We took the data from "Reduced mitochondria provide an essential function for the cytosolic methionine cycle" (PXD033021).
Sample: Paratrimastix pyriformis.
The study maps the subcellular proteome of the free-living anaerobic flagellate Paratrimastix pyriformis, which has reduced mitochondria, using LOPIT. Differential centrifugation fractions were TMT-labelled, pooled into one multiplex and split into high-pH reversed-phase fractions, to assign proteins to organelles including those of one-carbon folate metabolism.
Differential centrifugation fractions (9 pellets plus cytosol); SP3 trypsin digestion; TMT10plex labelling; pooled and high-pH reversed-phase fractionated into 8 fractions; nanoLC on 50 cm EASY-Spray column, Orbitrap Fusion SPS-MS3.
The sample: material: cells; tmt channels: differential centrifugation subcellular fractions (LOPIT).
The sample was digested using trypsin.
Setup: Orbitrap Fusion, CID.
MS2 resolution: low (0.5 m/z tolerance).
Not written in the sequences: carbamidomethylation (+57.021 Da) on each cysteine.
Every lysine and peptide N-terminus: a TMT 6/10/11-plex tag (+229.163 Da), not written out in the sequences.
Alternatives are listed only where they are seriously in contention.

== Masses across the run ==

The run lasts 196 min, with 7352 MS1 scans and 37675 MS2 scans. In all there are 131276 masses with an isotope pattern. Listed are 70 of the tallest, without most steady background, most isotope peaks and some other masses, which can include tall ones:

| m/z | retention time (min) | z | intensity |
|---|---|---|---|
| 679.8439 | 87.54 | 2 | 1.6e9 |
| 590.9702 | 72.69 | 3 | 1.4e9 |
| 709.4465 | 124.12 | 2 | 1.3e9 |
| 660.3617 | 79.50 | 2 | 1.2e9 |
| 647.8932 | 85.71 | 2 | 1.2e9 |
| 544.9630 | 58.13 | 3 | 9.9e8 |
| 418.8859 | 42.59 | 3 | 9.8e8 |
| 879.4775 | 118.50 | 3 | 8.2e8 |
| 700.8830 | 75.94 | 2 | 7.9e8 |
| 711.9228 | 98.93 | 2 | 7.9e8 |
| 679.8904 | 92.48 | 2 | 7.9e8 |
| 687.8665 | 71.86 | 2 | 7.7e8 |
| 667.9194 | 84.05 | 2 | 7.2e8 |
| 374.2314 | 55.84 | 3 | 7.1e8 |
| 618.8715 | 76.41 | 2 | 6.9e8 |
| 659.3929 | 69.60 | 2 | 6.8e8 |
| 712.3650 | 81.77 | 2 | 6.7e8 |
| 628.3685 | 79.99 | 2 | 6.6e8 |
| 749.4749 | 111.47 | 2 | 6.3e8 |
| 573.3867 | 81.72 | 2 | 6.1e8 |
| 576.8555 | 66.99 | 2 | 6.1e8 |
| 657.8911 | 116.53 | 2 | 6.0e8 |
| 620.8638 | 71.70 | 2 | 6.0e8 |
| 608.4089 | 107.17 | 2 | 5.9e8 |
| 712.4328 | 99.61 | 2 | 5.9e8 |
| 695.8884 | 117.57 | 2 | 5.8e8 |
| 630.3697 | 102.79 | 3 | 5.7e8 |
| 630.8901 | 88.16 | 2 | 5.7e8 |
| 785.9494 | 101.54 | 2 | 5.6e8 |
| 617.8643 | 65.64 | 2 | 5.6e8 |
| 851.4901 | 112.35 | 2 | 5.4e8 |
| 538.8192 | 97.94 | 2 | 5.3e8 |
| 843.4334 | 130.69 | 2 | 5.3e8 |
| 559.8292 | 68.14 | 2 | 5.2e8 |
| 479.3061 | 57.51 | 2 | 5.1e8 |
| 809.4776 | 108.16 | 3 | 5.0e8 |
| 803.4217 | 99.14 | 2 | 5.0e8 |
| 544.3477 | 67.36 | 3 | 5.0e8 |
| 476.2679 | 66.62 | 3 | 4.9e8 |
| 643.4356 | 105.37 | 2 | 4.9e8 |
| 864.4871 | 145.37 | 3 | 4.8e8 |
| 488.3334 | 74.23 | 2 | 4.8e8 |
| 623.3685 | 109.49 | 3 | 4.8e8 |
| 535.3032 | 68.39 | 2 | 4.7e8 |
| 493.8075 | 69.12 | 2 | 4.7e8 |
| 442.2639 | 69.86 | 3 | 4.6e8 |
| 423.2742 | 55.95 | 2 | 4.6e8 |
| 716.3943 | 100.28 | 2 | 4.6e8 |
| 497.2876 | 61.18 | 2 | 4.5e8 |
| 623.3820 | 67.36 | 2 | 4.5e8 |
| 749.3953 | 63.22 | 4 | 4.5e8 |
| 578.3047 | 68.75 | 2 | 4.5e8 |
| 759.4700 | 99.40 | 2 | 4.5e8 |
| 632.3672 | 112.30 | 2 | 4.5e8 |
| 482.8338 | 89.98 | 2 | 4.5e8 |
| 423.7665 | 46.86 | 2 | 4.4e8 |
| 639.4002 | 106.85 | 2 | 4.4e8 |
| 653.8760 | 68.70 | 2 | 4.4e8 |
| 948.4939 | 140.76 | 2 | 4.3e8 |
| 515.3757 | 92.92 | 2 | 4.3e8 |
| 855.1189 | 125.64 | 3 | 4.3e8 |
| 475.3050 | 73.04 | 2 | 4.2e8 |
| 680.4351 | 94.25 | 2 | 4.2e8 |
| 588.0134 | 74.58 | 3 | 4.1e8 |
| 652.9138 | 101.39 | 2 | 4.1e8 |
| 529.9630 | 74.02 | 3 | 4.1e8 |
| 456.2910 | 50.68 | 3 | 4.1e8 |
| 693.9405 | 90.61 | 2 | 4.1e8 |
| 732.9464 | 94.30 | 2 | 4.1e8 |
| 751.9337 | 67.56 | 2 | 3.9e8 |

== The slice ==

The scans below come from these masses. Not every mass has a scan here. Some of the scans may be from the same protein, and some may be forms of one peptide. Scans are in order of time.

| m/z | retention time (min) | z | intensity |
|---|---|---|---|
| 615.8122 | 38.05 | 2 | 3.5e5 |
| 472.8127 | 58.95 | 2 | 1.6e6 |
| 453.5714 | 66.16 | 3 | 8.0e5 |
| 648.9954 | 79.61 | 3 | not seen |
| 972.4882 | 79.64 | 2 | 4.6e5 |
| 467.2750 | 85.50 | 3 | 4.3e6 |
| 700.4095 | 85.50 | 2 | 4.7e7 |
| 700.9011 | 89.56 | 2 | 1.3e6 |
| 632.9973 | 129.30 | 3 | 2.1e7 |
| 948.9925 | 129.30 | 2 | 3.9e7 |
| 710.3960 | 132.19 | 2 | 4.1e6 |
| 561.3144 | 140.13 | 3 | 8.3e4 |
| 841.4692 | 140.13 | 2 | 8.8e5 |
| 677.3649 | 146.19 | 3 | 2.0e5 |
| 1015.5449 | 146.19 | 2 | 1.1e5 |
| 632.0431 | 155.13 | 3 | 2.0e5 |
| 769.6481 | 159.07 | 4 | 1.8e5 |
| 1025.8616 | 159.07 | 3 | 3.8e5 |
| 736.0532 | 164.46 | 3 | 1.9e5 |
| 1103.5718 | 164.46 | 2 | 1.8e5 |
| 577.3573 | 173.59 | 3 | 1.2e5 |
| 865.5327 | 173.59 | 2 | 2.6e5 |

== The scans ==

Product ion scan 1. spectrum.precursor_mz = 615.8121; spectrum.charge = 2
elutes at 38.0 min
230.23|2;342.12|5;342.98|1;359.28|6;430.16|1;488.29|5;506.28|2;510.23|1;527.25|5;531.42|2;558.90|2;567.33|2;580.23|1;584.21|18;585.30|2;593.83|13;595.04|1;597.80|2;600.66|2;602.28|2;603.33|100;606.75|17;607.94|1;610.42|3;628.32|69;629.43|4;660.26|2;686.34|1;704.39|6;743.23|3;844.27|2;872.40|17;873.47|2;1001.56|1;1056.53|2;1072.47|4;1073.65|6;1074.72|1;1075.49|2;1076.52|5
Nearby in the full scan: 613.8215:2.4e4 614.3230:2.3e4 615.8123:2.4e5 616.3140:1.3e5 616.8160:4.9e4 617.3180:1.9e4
Peak identities: {"527.25": "y5+", "628.32": "y6+ +T", "488.29": "b2+ +EE", "603.33": "b3+ +D", "704.39": "b4+ +T", "1056.53": "b8+", "342.12": "y3-NH3+", "610.42": "y6-H2O+", "872.40": "y8+ or b6+", "606.75": "prec-H2O++", "629.43": "y6+ isotope"}
Candidates, best first:
1) EEDTPAPSR (99%)
Source protein: BOS complex subunit NCLN (PAPYR_1996, A0ABQ8UQJ0)

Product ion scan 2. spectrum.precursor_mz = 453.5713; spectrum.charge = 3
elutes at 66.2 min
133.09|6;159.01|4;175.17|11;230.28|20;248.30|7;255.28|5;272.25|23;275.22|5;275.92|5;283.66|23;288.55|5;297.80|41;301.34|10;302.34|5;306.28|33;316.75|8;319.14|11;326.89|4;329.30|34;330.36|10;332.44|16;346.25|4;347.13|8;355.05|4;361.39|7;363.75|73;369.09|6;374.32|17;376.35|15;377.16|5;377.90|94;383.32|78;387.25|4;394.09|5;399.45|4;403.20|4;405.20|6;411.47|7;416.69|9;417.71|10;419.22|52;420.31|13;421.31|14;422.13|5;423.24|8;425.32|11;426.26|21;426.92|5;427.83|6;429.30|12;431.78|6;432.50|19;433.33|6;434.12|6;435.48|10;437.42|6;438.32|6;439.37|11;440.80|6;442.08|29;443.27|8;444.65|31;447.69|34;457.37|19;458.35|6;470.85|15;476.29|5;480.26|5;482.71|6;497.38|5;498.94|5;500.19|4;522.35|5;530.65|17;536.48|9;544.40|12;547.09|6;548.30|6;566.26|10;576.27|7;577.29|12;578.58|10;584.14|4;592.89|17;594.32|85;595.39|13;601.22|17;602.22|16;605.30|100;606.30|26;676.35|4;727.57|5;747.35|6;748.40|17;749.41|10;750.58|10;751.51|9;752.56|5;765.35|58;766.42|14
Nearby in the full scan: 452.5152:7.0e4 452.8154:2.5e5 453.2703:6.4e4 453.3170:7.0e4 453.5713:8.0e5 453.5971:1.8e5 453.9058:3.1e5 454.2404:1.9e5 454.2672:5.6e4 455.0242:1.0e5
Peak identities: {"175.17": "y1+ +R", "272.25": "y2+ +P", "419.22": "y3+ +F", "605.30": "y4+ +W", "765.35": "y5+ +C", "383.32": "y5++", "329.30": "b1+ +V", "457.37": "b2+ +Q", "594.32": "b3+ +H", "297.80": "b3++", "377.90": "b4++ +C", "470.85": "b5++ +W", "544.40": "b6++ +F", "592.89": "b7++ +P", "577.29": "b3-NH3+", "429.30": "a2+", "566.26": "a3+", "447.69": "prec-H2O+++", "159.01": "imm W", "420.31": "y3+ isotope", "458.35": "b2+ isotope", "595.39": "b3+ isotope", "606.30": "y4+ isotope", "766.42": "y5+ isotope"}
Candidates, best first:
1) VQHCWFPR (99%)
Source protein: pyridoxal kinase (PAPYR_414, A0ABQ8UVM8)

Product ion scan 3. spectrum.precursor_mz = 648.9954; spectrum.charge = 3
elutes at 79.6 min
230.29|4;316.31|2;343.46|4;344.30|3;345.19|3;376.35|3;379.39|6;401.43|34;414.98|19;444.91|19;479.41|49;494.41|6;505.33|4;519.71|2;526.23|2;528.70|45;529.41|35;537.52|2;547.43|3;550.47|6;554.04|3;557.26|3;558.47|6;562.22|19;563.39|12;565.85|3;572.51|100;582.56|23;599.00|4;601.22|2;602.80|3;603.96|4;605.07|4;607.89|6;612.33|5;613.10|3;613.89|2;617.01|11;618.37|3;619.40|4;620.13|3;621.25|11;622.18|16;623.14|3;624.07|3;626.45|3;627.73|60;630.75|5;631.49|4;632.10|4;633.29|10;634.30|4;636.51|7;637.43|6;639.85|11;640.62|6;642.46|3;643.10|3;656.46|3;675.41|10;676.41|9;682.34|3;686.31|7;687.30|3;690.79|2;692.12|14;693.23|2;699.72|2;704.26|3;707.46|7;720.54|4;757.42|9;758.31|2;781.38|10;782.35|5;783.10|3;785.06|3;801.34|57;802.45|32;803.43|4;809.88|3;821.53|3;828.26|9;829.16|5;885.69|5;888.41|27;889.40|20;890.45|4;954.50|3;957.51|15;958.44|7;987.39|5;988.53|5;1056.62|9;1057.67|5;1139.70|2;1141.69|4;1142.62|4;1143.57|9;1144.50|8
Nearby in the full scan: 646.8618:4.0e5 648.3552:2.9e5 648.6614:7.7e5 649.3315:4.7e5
Peak identities: {"505.33": "y4+", "562.22": "y5+ +G", "633.29": "y6+ +A", "704.26": "y7+ +A", "801.34": "y8+ +P", "401.43": "y8++", "888.41": "y9+ +S", "444.91": "y9++", "987.39": "y10+ +V", "557.26": "b3+ +TPE", "757.42": "b5+ +EA", "828.26": "b6+ +A", "957.51": "b7+ +E", "479.41": "b7++", "1056.62": "b8+ +V", "528.70": "b8++", "1143.57": "b9+ +S", "572.51": "b9++", "692.12": "b12++ +PAA", "634.30": "y6+ isotope", "758.31": "b5+ isotope", "802.45": "y8+ isotope", "829.16": "b6+ isotope", "889.40": "y9+ isotope", "958.44": "b7+ isotope", "1057.67": "b8+ isotope", "1144.50": "b9+ isotope"}
Candidates, best first:
1) TPEEAAEVSPAAGCGLR picked at isotope +1 (99%)
Source protein: Ankyrin repeat protein (PAPYR_10248, A0ABQ8U6B9)

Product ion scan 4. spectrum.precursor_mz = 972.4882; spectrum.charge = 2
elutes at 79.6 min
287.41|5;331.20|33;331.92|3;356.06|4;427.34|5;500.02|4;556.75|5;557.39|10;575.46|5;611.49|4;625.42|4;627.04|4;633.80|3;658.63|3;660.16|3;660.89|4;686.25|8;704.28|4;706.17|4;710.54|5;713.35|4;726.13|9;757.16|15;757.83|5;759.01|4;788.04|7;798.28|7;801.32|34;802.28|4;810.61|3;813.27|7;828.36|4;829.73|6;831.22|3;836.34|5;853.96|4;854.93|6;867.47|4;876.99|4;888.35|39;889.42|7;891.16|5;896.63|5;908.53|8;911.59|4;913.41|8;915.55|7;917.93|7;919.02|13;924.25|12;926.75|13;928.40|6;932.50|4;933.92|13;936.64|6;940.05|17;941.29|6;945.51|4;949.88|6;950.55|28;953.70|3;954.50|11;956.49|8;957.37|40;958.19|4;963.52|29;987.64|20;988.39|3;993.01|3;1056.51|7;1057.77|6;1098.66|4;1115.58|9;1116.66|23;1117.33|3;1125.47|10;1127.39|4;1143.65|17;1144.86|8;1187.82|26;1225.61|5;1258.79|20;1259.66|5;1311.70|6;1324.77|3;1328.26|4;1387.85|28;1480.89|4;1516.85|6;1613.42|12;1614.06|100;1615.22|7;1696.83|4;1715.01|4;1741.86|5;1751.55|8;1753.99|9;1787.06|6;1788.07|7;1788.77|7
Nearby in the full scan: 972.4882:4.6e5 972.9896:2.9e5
Peak identities: {"704.28": "y7+", "801.32": "y8+ +P", "888.35": "y9+ +S", "987.64": "y10+ +V", "1116.66": "y11+ +E", "1187.82": "y12+ +A", "1258.79": "y13+ +A", "1387.85": "y14+ +E", "1516.85": "y15+ +E", "1614.06": "y16+ +P", "331.20": "b1+ +T", "557.39": "b3+ +PE", "828.36": "b6+ +EAA", "957.37": "b7+ +E", "1056.51": "b8+ +V", "1143.65": "b9+ +S", "1311.70": "b11+ +PA", "1098.66": "y11-H2O+", "810.61": "b6-H2O+", "1125.47": "b9-H2O+", "1115.58": "a9+", "963.52": "prec-H2O++", "802.28": "y8+ isotope", "889.42": "y9+ isotope", "958.19": "b7+ isotope", "1259.66": "y13+ isotope", "1615.22": "y16+ isotope"}
Candidates, best first:
1) TPEEAAEVSPAAGCGLR (99%)
Source protein: Ankyrin repeat protein (PAPYR_10248, A0ABQ8U6B9)

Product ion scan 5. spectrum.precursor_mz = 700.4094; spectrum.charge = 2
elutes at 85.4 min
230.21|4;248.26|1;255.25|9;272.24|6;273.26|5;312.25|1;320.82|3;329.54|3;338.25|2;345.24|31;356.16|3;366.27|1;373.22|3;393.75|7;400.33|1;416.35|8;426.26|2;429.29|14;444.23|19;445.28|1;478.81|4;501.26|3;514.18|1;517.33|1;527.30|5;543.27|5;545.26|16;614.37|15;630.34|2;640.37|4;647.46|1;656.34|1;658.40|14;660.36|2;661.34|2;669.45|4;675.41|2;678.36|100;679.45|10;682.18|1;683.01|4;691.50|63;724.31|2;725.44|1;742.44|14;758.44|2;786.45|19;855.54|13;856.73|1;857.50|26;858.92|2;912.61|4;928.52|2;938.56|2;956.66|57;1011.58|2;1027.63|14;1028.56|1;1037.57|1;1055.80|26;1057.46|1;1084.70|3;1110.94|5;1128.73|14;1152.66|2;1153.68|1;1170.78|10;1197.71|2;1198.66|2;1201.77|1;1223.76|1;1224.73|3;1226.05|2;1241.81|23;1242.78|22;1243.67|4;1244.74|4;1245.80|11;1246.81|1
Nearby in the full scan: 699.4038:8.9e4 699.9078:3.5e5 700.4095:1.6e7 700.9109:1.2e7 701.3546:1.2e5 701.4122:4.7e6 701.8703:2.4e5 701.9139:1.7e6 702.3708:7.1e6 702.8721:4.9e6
Peak identities: {"272.24": "y2+ +PR", "373.22": "y3+ +T", "543.27": "y5+ +VA", "614.37": "y6+ +A", "742.44": "y7+ +Q", "855.54": "y8+ +L", "956.66": "y9+ +T", "478.81": "y9++", "1055.80": "y10+ +V", "345.24": "b1+ +D", "545.26": "b3+ +VT", "658.40": "b4+ +L", "786.45": "b5+ +Q", "857.50": "b6+ +A", "1027.63": "b8+ +VA", "1128.73": "b9+ +T", "255.25": "y2-NH3+", "356.16": "y3-NH3+", "527.30": "b3-H2O+", "640.37": "b4-H2O+", "416.35": "a2+", "630.34": "a4+", "444.23": "y4+ or b2+", "691.50": "prec-H2O++", "856.73": "y8+ isotope", "1028.56": "b8+ isotope"}
Candidates, best first:
1) DVTLQAVATPR (99%)
Source protein: BOS complex subunit NCLN (PAPYR_1996, A0ABQ8UQJ0)

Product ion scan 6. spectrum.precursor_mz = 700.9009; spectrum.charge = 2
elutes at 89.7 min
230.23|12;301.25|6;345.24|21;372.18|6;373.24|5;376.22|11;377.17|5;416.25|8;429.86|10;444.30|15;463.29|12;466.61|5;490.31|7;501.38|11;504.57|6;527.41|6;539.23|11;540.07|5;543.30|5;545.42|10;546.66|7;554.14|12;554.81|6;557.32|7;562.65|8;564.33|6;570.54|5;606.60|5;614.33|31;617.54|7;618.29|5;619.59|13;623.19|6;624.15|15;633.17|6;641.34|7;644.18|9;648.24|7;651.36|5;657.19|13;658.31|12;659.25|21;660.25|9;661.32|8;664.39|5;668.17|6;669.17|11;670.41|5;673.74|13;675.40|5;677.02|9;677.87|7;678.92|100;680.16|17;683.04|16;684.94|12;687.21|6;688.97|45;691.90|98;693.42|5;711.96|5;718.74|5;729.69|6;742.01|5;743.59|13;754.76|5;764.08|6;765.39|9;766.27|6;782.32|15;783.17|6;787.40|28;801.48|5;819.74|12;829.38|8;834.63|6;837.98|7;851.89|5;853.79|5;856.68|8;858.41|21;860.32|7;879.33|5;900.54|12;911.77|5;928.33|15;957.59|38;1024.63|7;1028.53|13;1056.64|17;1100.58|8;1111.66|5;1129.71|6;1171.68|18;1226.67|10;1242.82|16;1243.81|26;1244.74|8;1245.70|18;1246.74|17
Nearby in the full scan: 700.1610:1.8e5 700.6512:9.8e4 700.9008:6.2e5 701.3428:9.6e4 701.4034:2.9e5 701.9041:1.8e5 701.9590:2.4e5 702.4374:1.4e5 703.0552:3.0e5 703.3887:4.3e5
Relative to scan 5, this peptide measures about 0.98 Da heavier. Recurring here: scan 5's b1+, b3+, y3+, y5+ and y6+.
Peak identities: {"373.24": "y3+ +TPR", "543.30": "y5+ +VA", "614.33": "y6+ +A", "957.59": "y9+ +TLQ(deam)", "1056.64": "y10+ +V", "345.24": "b1+ +D", "545.42": "b3+ +VT", "787.40": "b5+ +LQ(deam)", "858.41": "b6+ +A", "1028.53": "b8+ +VA", "1129.71": "b9+ +T", "1226.67": "b10+ +P", "527.41": "b3-H2O+", "1111.66": "b9-H2O+", "416.25": "a2+", "444.30": "y4+ or b2+", "691.90": "prec-H2O++"}
Candidates, best first:
1) DVTLQ(deam)AVATPR (98%)
Source protein: BOS complex subunit NCLN (PAPYR_1996, A0ABQ8UQJ0)

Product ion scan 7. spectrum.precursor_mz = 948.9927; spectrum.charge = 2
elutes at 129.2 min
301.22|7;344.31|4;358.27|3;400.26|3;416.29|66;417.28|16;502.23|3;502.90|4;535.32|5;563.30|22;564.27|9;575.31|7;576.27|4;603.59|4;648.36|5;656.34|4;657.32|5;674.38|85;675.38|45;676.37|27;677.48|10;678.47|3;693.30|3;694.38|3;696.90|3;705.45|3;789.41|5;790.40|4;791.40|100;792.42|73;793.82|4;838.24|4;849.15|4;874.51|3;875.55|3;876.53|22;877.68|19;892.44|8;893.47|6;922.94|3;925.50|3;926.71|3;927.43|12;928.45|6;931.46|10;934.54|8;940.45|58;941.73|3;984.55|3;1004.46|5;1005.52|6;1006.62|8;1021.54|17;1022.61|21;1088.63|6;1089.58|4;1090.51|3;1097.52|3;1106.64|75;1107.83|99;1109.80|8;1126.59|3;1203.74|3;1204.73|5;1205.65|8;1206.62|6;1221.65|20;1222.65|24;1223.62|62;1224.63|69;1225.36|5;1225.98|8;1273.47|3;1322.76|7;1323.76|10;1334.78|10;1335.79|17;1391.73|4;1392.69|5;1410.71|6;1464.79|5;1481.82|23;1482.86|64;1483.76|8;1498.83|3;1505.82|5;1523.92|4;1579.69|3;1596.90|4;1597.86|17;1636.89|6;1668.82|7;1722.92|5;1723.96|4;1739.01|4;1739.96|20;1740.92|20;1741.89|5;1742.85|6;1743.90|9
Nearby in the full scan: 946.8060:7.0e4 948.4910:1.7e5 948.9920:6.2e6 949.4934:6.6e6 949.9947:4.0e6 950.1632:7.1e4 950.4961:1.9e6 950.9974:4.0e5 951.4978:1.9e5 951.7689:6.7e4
Peak identities: {"575.31": "y5+", "674.38": "y6+ +V", "789.41": "y7+ +D", "876.53": "y8+ +S", "1005.52": "y9+ +E", "1106.64": "y10+ +T", "1221.65": "y11+ +D", "1334.78": "y12+ +L", "1481.82": "y13+ +F", "1596.90": "y14+ +D", "301.22": "b1+ +A", "416.29": "b2+ +D", "563.30": "b3+ +F", "791.40": "b5+ +LD", "892.44": "b6+ +T", "1021.54": "b7+ +E", "1223.62": "b9+ +SD", "1322.76": "b10+ +V", "1722.92": "b14+", "358.27": "y3-NH3+", "1088.63": "y10-H2O+", "1464.79": "y13-NH3+", "874.51": "b6-H2O+", "1205.65": "b9-H2O+", "1391.73": "b11-H2O+", "535.32": "a3+", "648.36": "a4+", "940.45": "prec-H2O++", "417.28": "b2+ isotope", "564.27": "b3+ isotope", "675.38": "y6+ isotope", "893.47": "b6+ isotope", "1206.62": "b9-H2O+ isotope", "1723.96": "b14+ isotope"}
Candidates, best first:
1) ADFLDTESDVSLISR (99%)
Source protein: BOS complex subunit NCLN (PAPYR_1996, A0ABQ8UQJ0)

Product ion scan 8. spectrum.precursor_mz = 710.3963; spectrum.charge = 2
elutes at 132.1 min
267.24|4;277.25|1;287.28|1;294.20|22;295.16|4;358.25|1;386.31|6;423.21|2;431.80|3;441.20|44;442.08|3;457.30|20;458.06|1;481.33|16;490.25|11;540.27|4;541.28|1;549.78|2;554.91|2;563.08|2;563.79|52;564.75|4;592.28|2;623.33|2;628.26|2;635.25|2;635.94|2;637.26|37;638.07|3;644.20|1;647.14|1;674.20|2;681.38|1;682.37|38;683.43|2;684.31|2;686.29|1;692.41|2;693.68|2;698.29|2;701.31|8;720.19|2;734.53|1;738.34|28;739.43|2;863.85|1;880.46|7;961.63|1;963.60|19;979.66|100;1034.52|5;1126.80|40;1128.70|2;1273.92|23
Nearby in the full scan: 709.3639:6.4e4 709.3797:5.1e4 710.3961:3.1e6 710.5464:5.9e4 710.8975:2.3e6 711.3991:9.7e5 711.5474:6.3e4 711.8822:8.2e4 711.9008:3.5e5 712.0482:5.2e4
Peak identities: {"294.20": "y2+ +FQ", "441.20": "y3+ +F", "540.27": "y4+ +V", "738.34": "y6+ +PT", "963.60": "y8+ +PQ", "1034.52": "y9+ +A", "386.31": "b2+ +GV", "457.30": "b3+ +A", "682.37": "b5+ +PQ", "880.46": "b7+ +PT", "979.66": "b8+ +V", "1126.80": "b9+ +F", "701.31": "prec-H2O++", "442.08": "y3+ isotope", "541.28": "y4+ isotope", "683.43": "b5+ isotope", "739.43": "y6+ isotope"}
Candidates, best first:
1) GVAPQPTVFFQ (99%)
Source protein: BOS complex subunit NCLN (PAPYR_1996, A0ABQ8UQJ0)

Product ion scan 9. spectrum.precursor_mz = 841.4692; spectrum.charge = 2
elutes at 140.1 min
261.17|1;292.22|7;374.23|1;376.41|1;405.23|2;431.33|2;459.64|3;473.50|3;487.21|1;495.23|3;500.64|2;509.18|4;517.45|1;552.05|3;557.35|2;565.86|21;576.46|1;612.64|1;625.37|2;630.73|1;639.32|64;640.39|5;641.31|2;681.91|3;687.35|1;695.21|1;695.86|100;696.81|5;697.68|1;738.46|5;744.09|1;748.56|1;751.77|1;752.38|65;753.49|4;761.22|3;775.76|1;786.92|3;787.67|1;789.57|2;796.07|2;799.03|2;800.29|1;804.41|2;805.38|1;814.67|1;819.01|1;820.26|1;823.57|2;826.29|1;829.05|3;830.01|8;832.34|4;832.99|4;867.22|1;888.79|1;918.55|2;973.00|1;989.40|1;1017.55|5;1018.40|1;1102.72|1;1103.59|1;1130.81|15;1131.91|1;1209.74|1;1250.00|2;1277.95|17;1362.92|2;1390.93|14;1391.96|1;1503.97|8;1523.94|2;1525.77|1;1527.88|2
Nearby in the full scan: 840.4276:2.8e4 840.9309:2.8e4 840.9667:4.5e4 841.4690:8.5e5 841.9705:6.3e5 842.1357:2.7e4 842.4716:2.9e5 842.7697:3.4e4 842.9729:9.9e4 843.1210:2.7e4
Peak identities: {"292.22": "y2+ +LC", "405.23": "y3+ +L", "473.50": "b2+ +SR", "918.55": "b6+", "1017.55": "b7+ +V", "1130.81": "b8+ +L", "565.86": "b8++", "1277.95": "b9+ +F", "639.32": "b9++", "1390.93": "b10+ +L", "695.86": "b10++", "1503.97": "b11+ +L", "752.38": "b11++", "1362.92": "a10+", "1018.40": "b7+ isotope", "1131.91": "b8+ isotope", "1391.96": "b10+ isotope"}
Candidates, best first:
1) SRPAYNVLFLLC (99%)
Source protein: BOS complex subunit NCLN (PAPYR_1996, A0ABQ8UQJ0)

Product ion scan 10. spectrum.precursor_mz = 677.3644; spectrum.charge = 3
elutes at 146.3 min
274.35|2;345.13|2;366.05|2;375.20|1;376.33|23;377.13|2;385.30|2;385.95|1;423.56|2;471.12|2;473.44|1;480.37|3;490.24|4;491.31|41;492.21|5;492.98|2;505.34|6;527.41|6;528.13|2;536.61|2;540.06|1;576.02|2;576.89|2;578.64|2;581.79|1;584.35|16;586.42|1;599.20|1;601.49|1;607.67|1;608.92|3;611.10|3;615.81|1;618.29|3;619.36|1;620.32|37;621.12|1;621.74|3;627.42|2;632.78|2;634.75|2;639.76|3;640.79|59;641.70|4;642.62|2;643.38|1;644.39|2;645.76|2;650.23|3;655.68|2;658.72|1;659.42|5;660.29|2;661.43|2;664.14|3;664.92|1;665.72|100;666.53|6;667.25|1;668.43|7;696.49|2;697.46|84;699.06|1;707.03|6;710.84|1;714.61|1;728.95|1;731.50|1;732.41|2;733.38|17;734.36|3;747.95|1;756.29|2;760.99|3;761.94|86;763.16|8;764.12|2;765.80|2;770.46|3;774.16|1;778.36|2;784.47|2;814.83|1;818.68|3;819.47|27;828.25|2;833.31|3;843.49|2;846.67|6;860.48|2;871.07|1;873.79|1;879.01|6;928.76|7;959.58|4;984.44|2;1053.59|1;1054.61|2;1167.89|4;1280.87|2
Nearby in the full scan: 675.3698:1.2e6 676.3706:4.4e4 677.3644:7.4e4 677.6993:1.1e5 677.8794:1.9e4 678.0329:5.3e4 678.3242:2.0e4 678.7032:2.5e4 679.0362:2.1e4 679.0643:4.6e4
Peak identities: {"345.13": "y3+ +AVR", "505.34": "y4+ +C", "618.29": "y5+ +L", "959.58": "y8+ +VEL", "480.37": "y8++", "756.29": "b5+", "984.44": "b7+ +DL", "707.03": "b11++", "879.01": "b14++ +LCA", "619.36": "y5+ isotope"}
Candidates, best first:
1) SPNDLDLSVELLCAVR (90%)
Source protein: Uncharacterized protein (PAPYR_4101, A0ABQ8UKH2)

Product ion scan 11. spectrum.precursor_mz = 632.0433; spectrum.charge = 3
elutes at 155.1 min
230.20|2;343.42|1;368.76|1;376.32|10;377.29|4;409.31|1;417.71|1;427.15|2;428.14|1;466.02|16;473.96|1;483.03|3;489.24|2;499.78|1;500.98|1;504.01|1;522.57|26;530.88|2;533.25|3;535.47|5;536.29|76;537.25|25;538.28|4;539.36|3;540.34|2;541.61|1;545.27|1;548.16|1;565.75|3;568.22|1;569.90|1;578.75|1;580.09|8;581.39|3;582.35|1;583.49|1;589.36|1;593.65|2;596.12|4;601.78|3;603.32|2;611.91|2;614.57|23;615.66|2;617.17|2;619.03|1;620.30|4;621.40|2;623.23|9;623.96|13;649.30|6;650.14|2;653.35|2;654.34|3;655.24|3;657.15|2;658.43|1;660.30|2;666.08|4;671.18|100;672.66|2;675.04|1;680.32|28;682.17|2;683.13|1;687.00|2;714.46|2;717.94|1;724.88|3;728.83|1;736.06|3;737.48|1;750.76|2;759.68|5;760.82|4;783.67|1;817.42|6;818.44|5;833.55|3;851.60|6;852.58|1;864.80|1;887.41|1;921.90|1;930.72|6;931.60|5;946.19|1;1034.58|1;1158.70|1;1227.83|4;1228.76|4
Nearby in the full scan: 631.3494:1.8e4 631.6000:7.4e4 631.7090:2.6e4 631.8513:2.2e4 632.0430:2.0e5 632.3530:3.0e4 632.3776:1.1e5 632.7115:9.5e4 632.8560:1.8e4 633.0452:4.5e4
Peak identities: {"376.32": "y1+ +K", "536.29": "y2+ +C", "649.30": "y3+ +I", "851.60": "y5+ +DS", "483.03": "y6++ +L", "654.34": "b4+", "817.42": "b5+ +Y", "930.72": "b6+ +L", "466.02": "b6++", "522.57": "b7++ +L", "580.09": "b8++ +D", "623.23": "b9++ +S", "680.32": "b10++ +I", "833.55": "y5-H2O+", "614.57": "b9-H2O++", "671.18": "b10-H2O++", "377.29": "y1+ isotope", "537.25": "y2+ isotope", "650.14": "y3+ isotope", "852.58": "y5+ isotope"}
Candidates, best first:
1) LPTLYLLDSICK (99%)
Source protein: Mrna cleavage factor complex component (PAPYR_10372, A0ABQ8U642)

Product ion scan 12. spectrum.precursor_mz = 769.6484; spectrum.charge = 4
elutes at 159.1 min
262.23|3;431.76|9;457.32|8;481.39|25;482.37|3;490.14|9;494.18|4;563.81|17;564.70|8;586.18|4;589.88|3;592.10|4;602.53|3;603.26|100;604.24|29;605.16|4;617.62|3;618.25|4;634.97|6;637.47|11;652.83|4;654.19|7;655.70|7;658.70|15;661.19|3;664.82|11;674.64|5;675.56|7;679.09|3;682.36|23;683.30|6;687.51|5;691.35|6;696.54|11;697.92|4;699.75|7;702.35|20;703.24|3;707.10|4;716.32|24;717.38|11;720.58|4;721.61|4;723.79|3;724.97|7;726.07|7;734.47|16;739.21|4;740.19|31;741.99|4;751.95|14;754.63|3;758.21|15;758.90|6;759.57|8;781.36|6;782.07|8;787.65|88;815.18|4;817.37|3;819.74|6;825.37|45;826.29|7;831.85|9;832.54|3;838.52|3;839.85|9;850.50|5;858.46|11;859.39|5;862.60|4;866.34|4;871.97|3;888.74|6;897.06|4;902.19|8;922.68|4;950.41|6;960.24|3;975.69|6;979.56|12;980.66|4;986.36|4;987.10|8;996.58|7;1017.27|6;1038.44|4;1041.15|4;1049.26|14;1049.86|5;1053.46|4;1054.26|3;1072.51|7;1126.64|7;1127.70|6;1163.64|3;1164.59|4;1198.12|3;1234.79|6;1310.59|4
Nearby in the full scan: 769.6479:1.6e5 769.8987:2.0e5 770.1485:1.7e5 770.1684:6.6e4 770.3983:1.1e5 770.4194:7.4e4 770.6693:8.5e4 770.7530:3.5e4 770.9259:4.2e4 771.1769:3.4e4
Against scan 8, this peptide measures about 1655.79 Da heavier. The peaks in common include that scan's b3+, b5+, b8+ and b9+.
Peak identities: {"262.23": "y2+ +SR", "603.26": "y5+ +PED", "716.32": "y6+ +L", "858.46": "y8+ +AA", "1049.26": "y18++", "457.32": "b3+ +GVA", "682.36": "b5+ +PQ", "979.56": "b8+ +PTV", "1126.64": "b9+ +F", "563.81": "b9++", "637.47": "b10++ +F", "831.85": "b13++ +QNM(ox)", "604.24": "y5+ isotope", "683.30": "b5+ isotope", "717.38": "y6+ isotope", "859.39": "y8+ isotope", "980.66": "b8+ isotope", "1127.70": "b9+ isotope"}
Candidates, best first:
1) GVAPQPTVFFQNM(ox)EEALLAALPEDSR (90%)
Source protein: BOS complex subunit NCLN (PAPYR_1996, A0ABQ8UQJ0)

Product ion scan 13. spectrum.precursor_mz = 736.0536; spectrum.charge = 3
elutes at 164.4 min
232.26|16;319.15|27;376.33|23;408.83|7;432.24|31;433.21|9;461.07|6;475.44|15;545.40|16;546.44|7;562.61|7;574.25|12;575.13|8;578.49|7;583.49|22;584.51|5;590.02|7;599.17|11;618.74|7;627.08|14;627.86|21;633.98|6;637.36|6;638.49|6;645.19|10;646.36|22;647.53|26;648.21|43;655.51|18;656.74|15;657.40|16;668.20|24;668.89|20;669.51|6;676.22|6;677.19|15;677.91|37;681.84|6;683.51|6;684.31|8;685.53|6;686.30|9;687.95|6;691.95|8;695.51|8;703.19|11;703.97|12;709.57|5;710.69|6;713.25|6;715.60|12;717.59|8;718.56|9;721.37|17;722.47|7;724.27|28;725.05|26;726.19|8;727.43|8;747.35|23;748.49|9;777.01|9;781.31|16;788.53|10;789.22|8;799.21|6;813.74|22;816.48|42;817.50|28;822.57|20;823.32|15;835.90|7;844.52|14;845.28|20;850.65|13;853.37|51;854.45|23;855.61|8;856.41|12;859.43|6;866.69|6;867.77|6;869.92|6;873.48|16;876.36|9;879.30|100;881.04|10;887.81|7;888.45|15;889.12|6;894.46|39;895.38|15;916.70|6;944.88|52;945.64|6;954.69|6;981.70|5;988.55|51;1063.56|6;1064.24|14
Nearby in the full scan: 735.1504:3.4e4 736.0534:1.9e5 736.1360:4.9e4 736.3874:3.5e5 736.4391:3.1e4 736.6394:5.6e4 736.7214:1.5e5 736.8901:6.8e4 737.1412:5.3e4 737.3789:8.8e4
Peak identities: {"319.15": "y3+ +SGR", "432.24": "y4+ +L", "545.40": "y5+ +L", "646.36": "y6+ +T", "747.35": "y7+ +T", "894.46": "y8+ +F", "637.36": "b3+ +YLM", "724.27": "b4+ +S", "853.37": "b5+ +E", "583.49": "b8++ +PNT", "781.31": "b11++ +FFT", "888.45": "b13++ +TL", "944.88": "b14++ +L", "574.25": "b8-H2O++", "433.21": "y4+ isotope", "546.44": "y5+ isotope", "748.49": "y7+ isotope", "854.45": "b5+ isotope", "895.38": "y8+ isotope"}
Candidates, best first:
1) YLMSEPNTFFTTLLSGR (99%)
Source protein: Ankyrin repeat protein (PAPYR_10248, A0ABQ8U6B9)

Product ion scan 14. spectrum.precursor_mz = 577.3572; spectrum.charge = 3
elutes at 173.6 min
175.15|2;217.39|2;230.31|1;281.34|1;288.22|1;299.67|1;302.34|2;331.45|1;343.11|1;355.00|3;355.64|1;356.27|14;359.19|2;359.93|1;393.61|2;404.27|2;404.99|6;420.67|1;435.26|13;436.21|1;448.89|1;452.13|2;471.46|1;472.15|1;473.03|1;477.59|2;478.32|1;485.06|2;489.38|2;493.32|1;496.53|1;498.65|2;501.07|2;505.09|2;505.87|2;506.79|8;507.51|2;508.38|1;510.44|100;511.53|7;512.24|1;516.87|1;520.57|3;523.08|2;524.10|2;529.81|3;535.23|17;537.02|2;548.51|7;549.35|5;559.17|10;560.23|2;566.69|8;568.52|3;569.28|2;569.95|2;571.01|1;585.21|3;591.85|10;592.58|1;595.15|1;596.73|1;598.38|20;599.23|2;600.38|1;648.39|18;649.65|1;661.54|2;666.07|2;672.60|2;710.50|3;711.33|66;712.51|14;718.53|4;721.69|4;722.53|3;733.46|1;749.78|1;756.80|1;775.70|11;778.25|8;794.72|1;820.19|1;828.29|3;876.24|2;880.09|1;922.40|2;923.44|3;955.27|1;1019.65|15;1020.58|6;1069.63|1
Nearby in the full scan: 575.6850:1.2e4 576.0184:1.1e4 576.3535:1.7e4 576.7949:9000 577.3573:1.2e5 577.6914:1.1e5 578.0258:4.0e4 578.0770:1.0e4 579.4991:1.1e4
Peak identities: {"435.26": "y3+ +FLR", "548.51": "y4+ +L", "661.54": "y5+ +L", "718.53": "y6+ +G", "775.70": "y7+ +G", "1019.65": "y9+ +PF", "510.44": "y9++", "566.69": "y10++ +L", "598.38": "b4+", "711.33": "b5+ +L", "356.27": "b5++", "506.79": "b8++ +PFG", "535.23": "b9++ +G", "591.85": "b10++ +L", "648.39": "b11++ +L", "436.21": "y3+ isotope", "599.23": "b4+ isotope", "712.51": "b5+ isotope", "1020.58": "y9+ isotope"}
Candidates, best first:
1) SPALLPFGGLLFLR (99%)
Source protein: Uncharacterized protein (PAPYR_4101, A0ABQ8UKH2)

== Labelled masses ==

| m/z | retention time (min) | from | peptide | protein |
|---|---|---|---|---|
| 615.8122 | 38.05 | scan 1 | EEDTPAPSR | BOS complex subunit NCLN (A0ABQ8UQJ0) |
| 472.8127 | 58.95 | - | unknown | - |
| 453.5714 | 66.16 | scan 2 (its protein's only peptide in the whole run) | VQHCWFPR | pyridoxal kinase (A0ABQ8UVM8) (rests on one peptide) |
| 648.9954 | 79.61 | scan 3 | TPEEAAEVSPAAGCGLR picked at isotope +1 | Ankyrin repeat protein (A0ABQ8U6B9) |
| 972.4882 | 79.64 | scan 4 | TPEEAAEVSPAAGCGLR | Ankyrin repeat protein (A0ABQ8U6B9) |
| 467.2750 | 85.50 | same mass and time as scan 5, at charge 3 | DVTLQAVATPR | BOS complex subunit NCLN (A0ABQ8UQJ0) |
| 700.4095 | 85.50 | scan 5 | DVTLQAVATPR | BOS complex subunit NCLN (A0ABQ8UQJ0) |
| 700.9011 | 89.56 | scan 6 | DVTLQ(deam)AVATPR | BOS complex subunit NCLN (A0ABQ8UQJ0) |
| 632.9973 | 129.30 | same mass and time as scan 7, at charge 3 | ADFLDTESDVSLISR | BOS complex subunit NCLN (A0ABQ8UQJ0) |
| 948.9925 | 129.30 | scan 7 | ADFLDTESDVSLISR | BOS complex subunit NCLN (A0ABQ8UQJ0) |
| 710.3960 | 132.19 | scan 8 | GVAPQPTVFFQ | BOS complex subunit NCLN (A0ABQ8UQJ0) |
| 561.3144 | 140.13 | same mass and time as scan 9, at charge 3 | SRPAYNVLFLLC | BOS complex subunit NCLN (A0ABQ8UQJ0) |
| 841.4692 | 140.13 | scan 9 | SRPAYNVLFLLC | BOS complex subunit NCLN (A0ABQ8UQJ0) |
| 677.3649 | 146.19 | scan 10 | SPNDLDLSVELLCAVR | Uncharacterized protein (A0ABQ8UKH2) |
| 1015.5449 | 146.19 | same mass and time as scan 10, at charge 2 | SPNDLDLSVELLCAVR | Uncharacterized protein (A0ABQ8UKH2) |
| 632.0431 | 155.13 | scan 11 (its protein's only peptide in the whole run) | LPTLYLLDSICK | Mrna cleavage factor complex component (A0ABQ8U642) (rests on one peptide) |
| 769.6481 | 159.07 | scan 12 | GVAPQPTVFFQNM(ox)EEALLAALPEDSR | BOS complex subunit NCLN (A0ABQ8UQJ0) |
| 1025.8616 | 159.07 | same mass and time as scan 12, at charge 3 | GVAPQPTVFFQNM(ox)EEALLAALPEDSR | BOS complex subunit NCLN (A0ABQ8UQJ0) |
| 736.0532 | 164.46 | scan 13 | YLMSEPNTFFTTLLSGR | Ankyrin repeat protein (A0ABQ8U6B9) |
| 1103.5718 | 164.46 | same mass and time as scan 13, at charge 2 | YLMSEPNTFFTTLLSGR | Ankyrin repeat protein (A0ABQ8U6B9) |
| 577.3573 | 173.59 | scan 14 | SPALLPFGGLLFLR | Uncharacterized protein (A0ABQ8UKH2) |
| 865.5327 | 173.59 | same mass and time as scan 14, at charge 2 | SPALLPFGGLLFLR | Uncharacterized protein (A0ABQ8UKH2) |

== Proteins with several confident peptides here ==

- Scans 1, 5, 6, 7, 8, 9 and 12: 6 peptides of BOS complex subunit NCLN (PAPYR_1996, A0ABQ8UQJ0). These scans cover residues 216-227, 306-340, 366-380 and 457-467 of its 528 residues.
- Scans 3, 4 and 13: 2 peptides of Ankyrin repeat protein (PAPYR_10248, A0ABQ8U6B9). These scans cover residues 86-102 and 604-620 of its 766 residues.
- Scans 10 and 14: 2 peptides of Uncharacterized protein (PAPYR_4101, A0ABQ8UKH2). These scans cover residues 935-948 and 1358-1373 of its 1513 residues.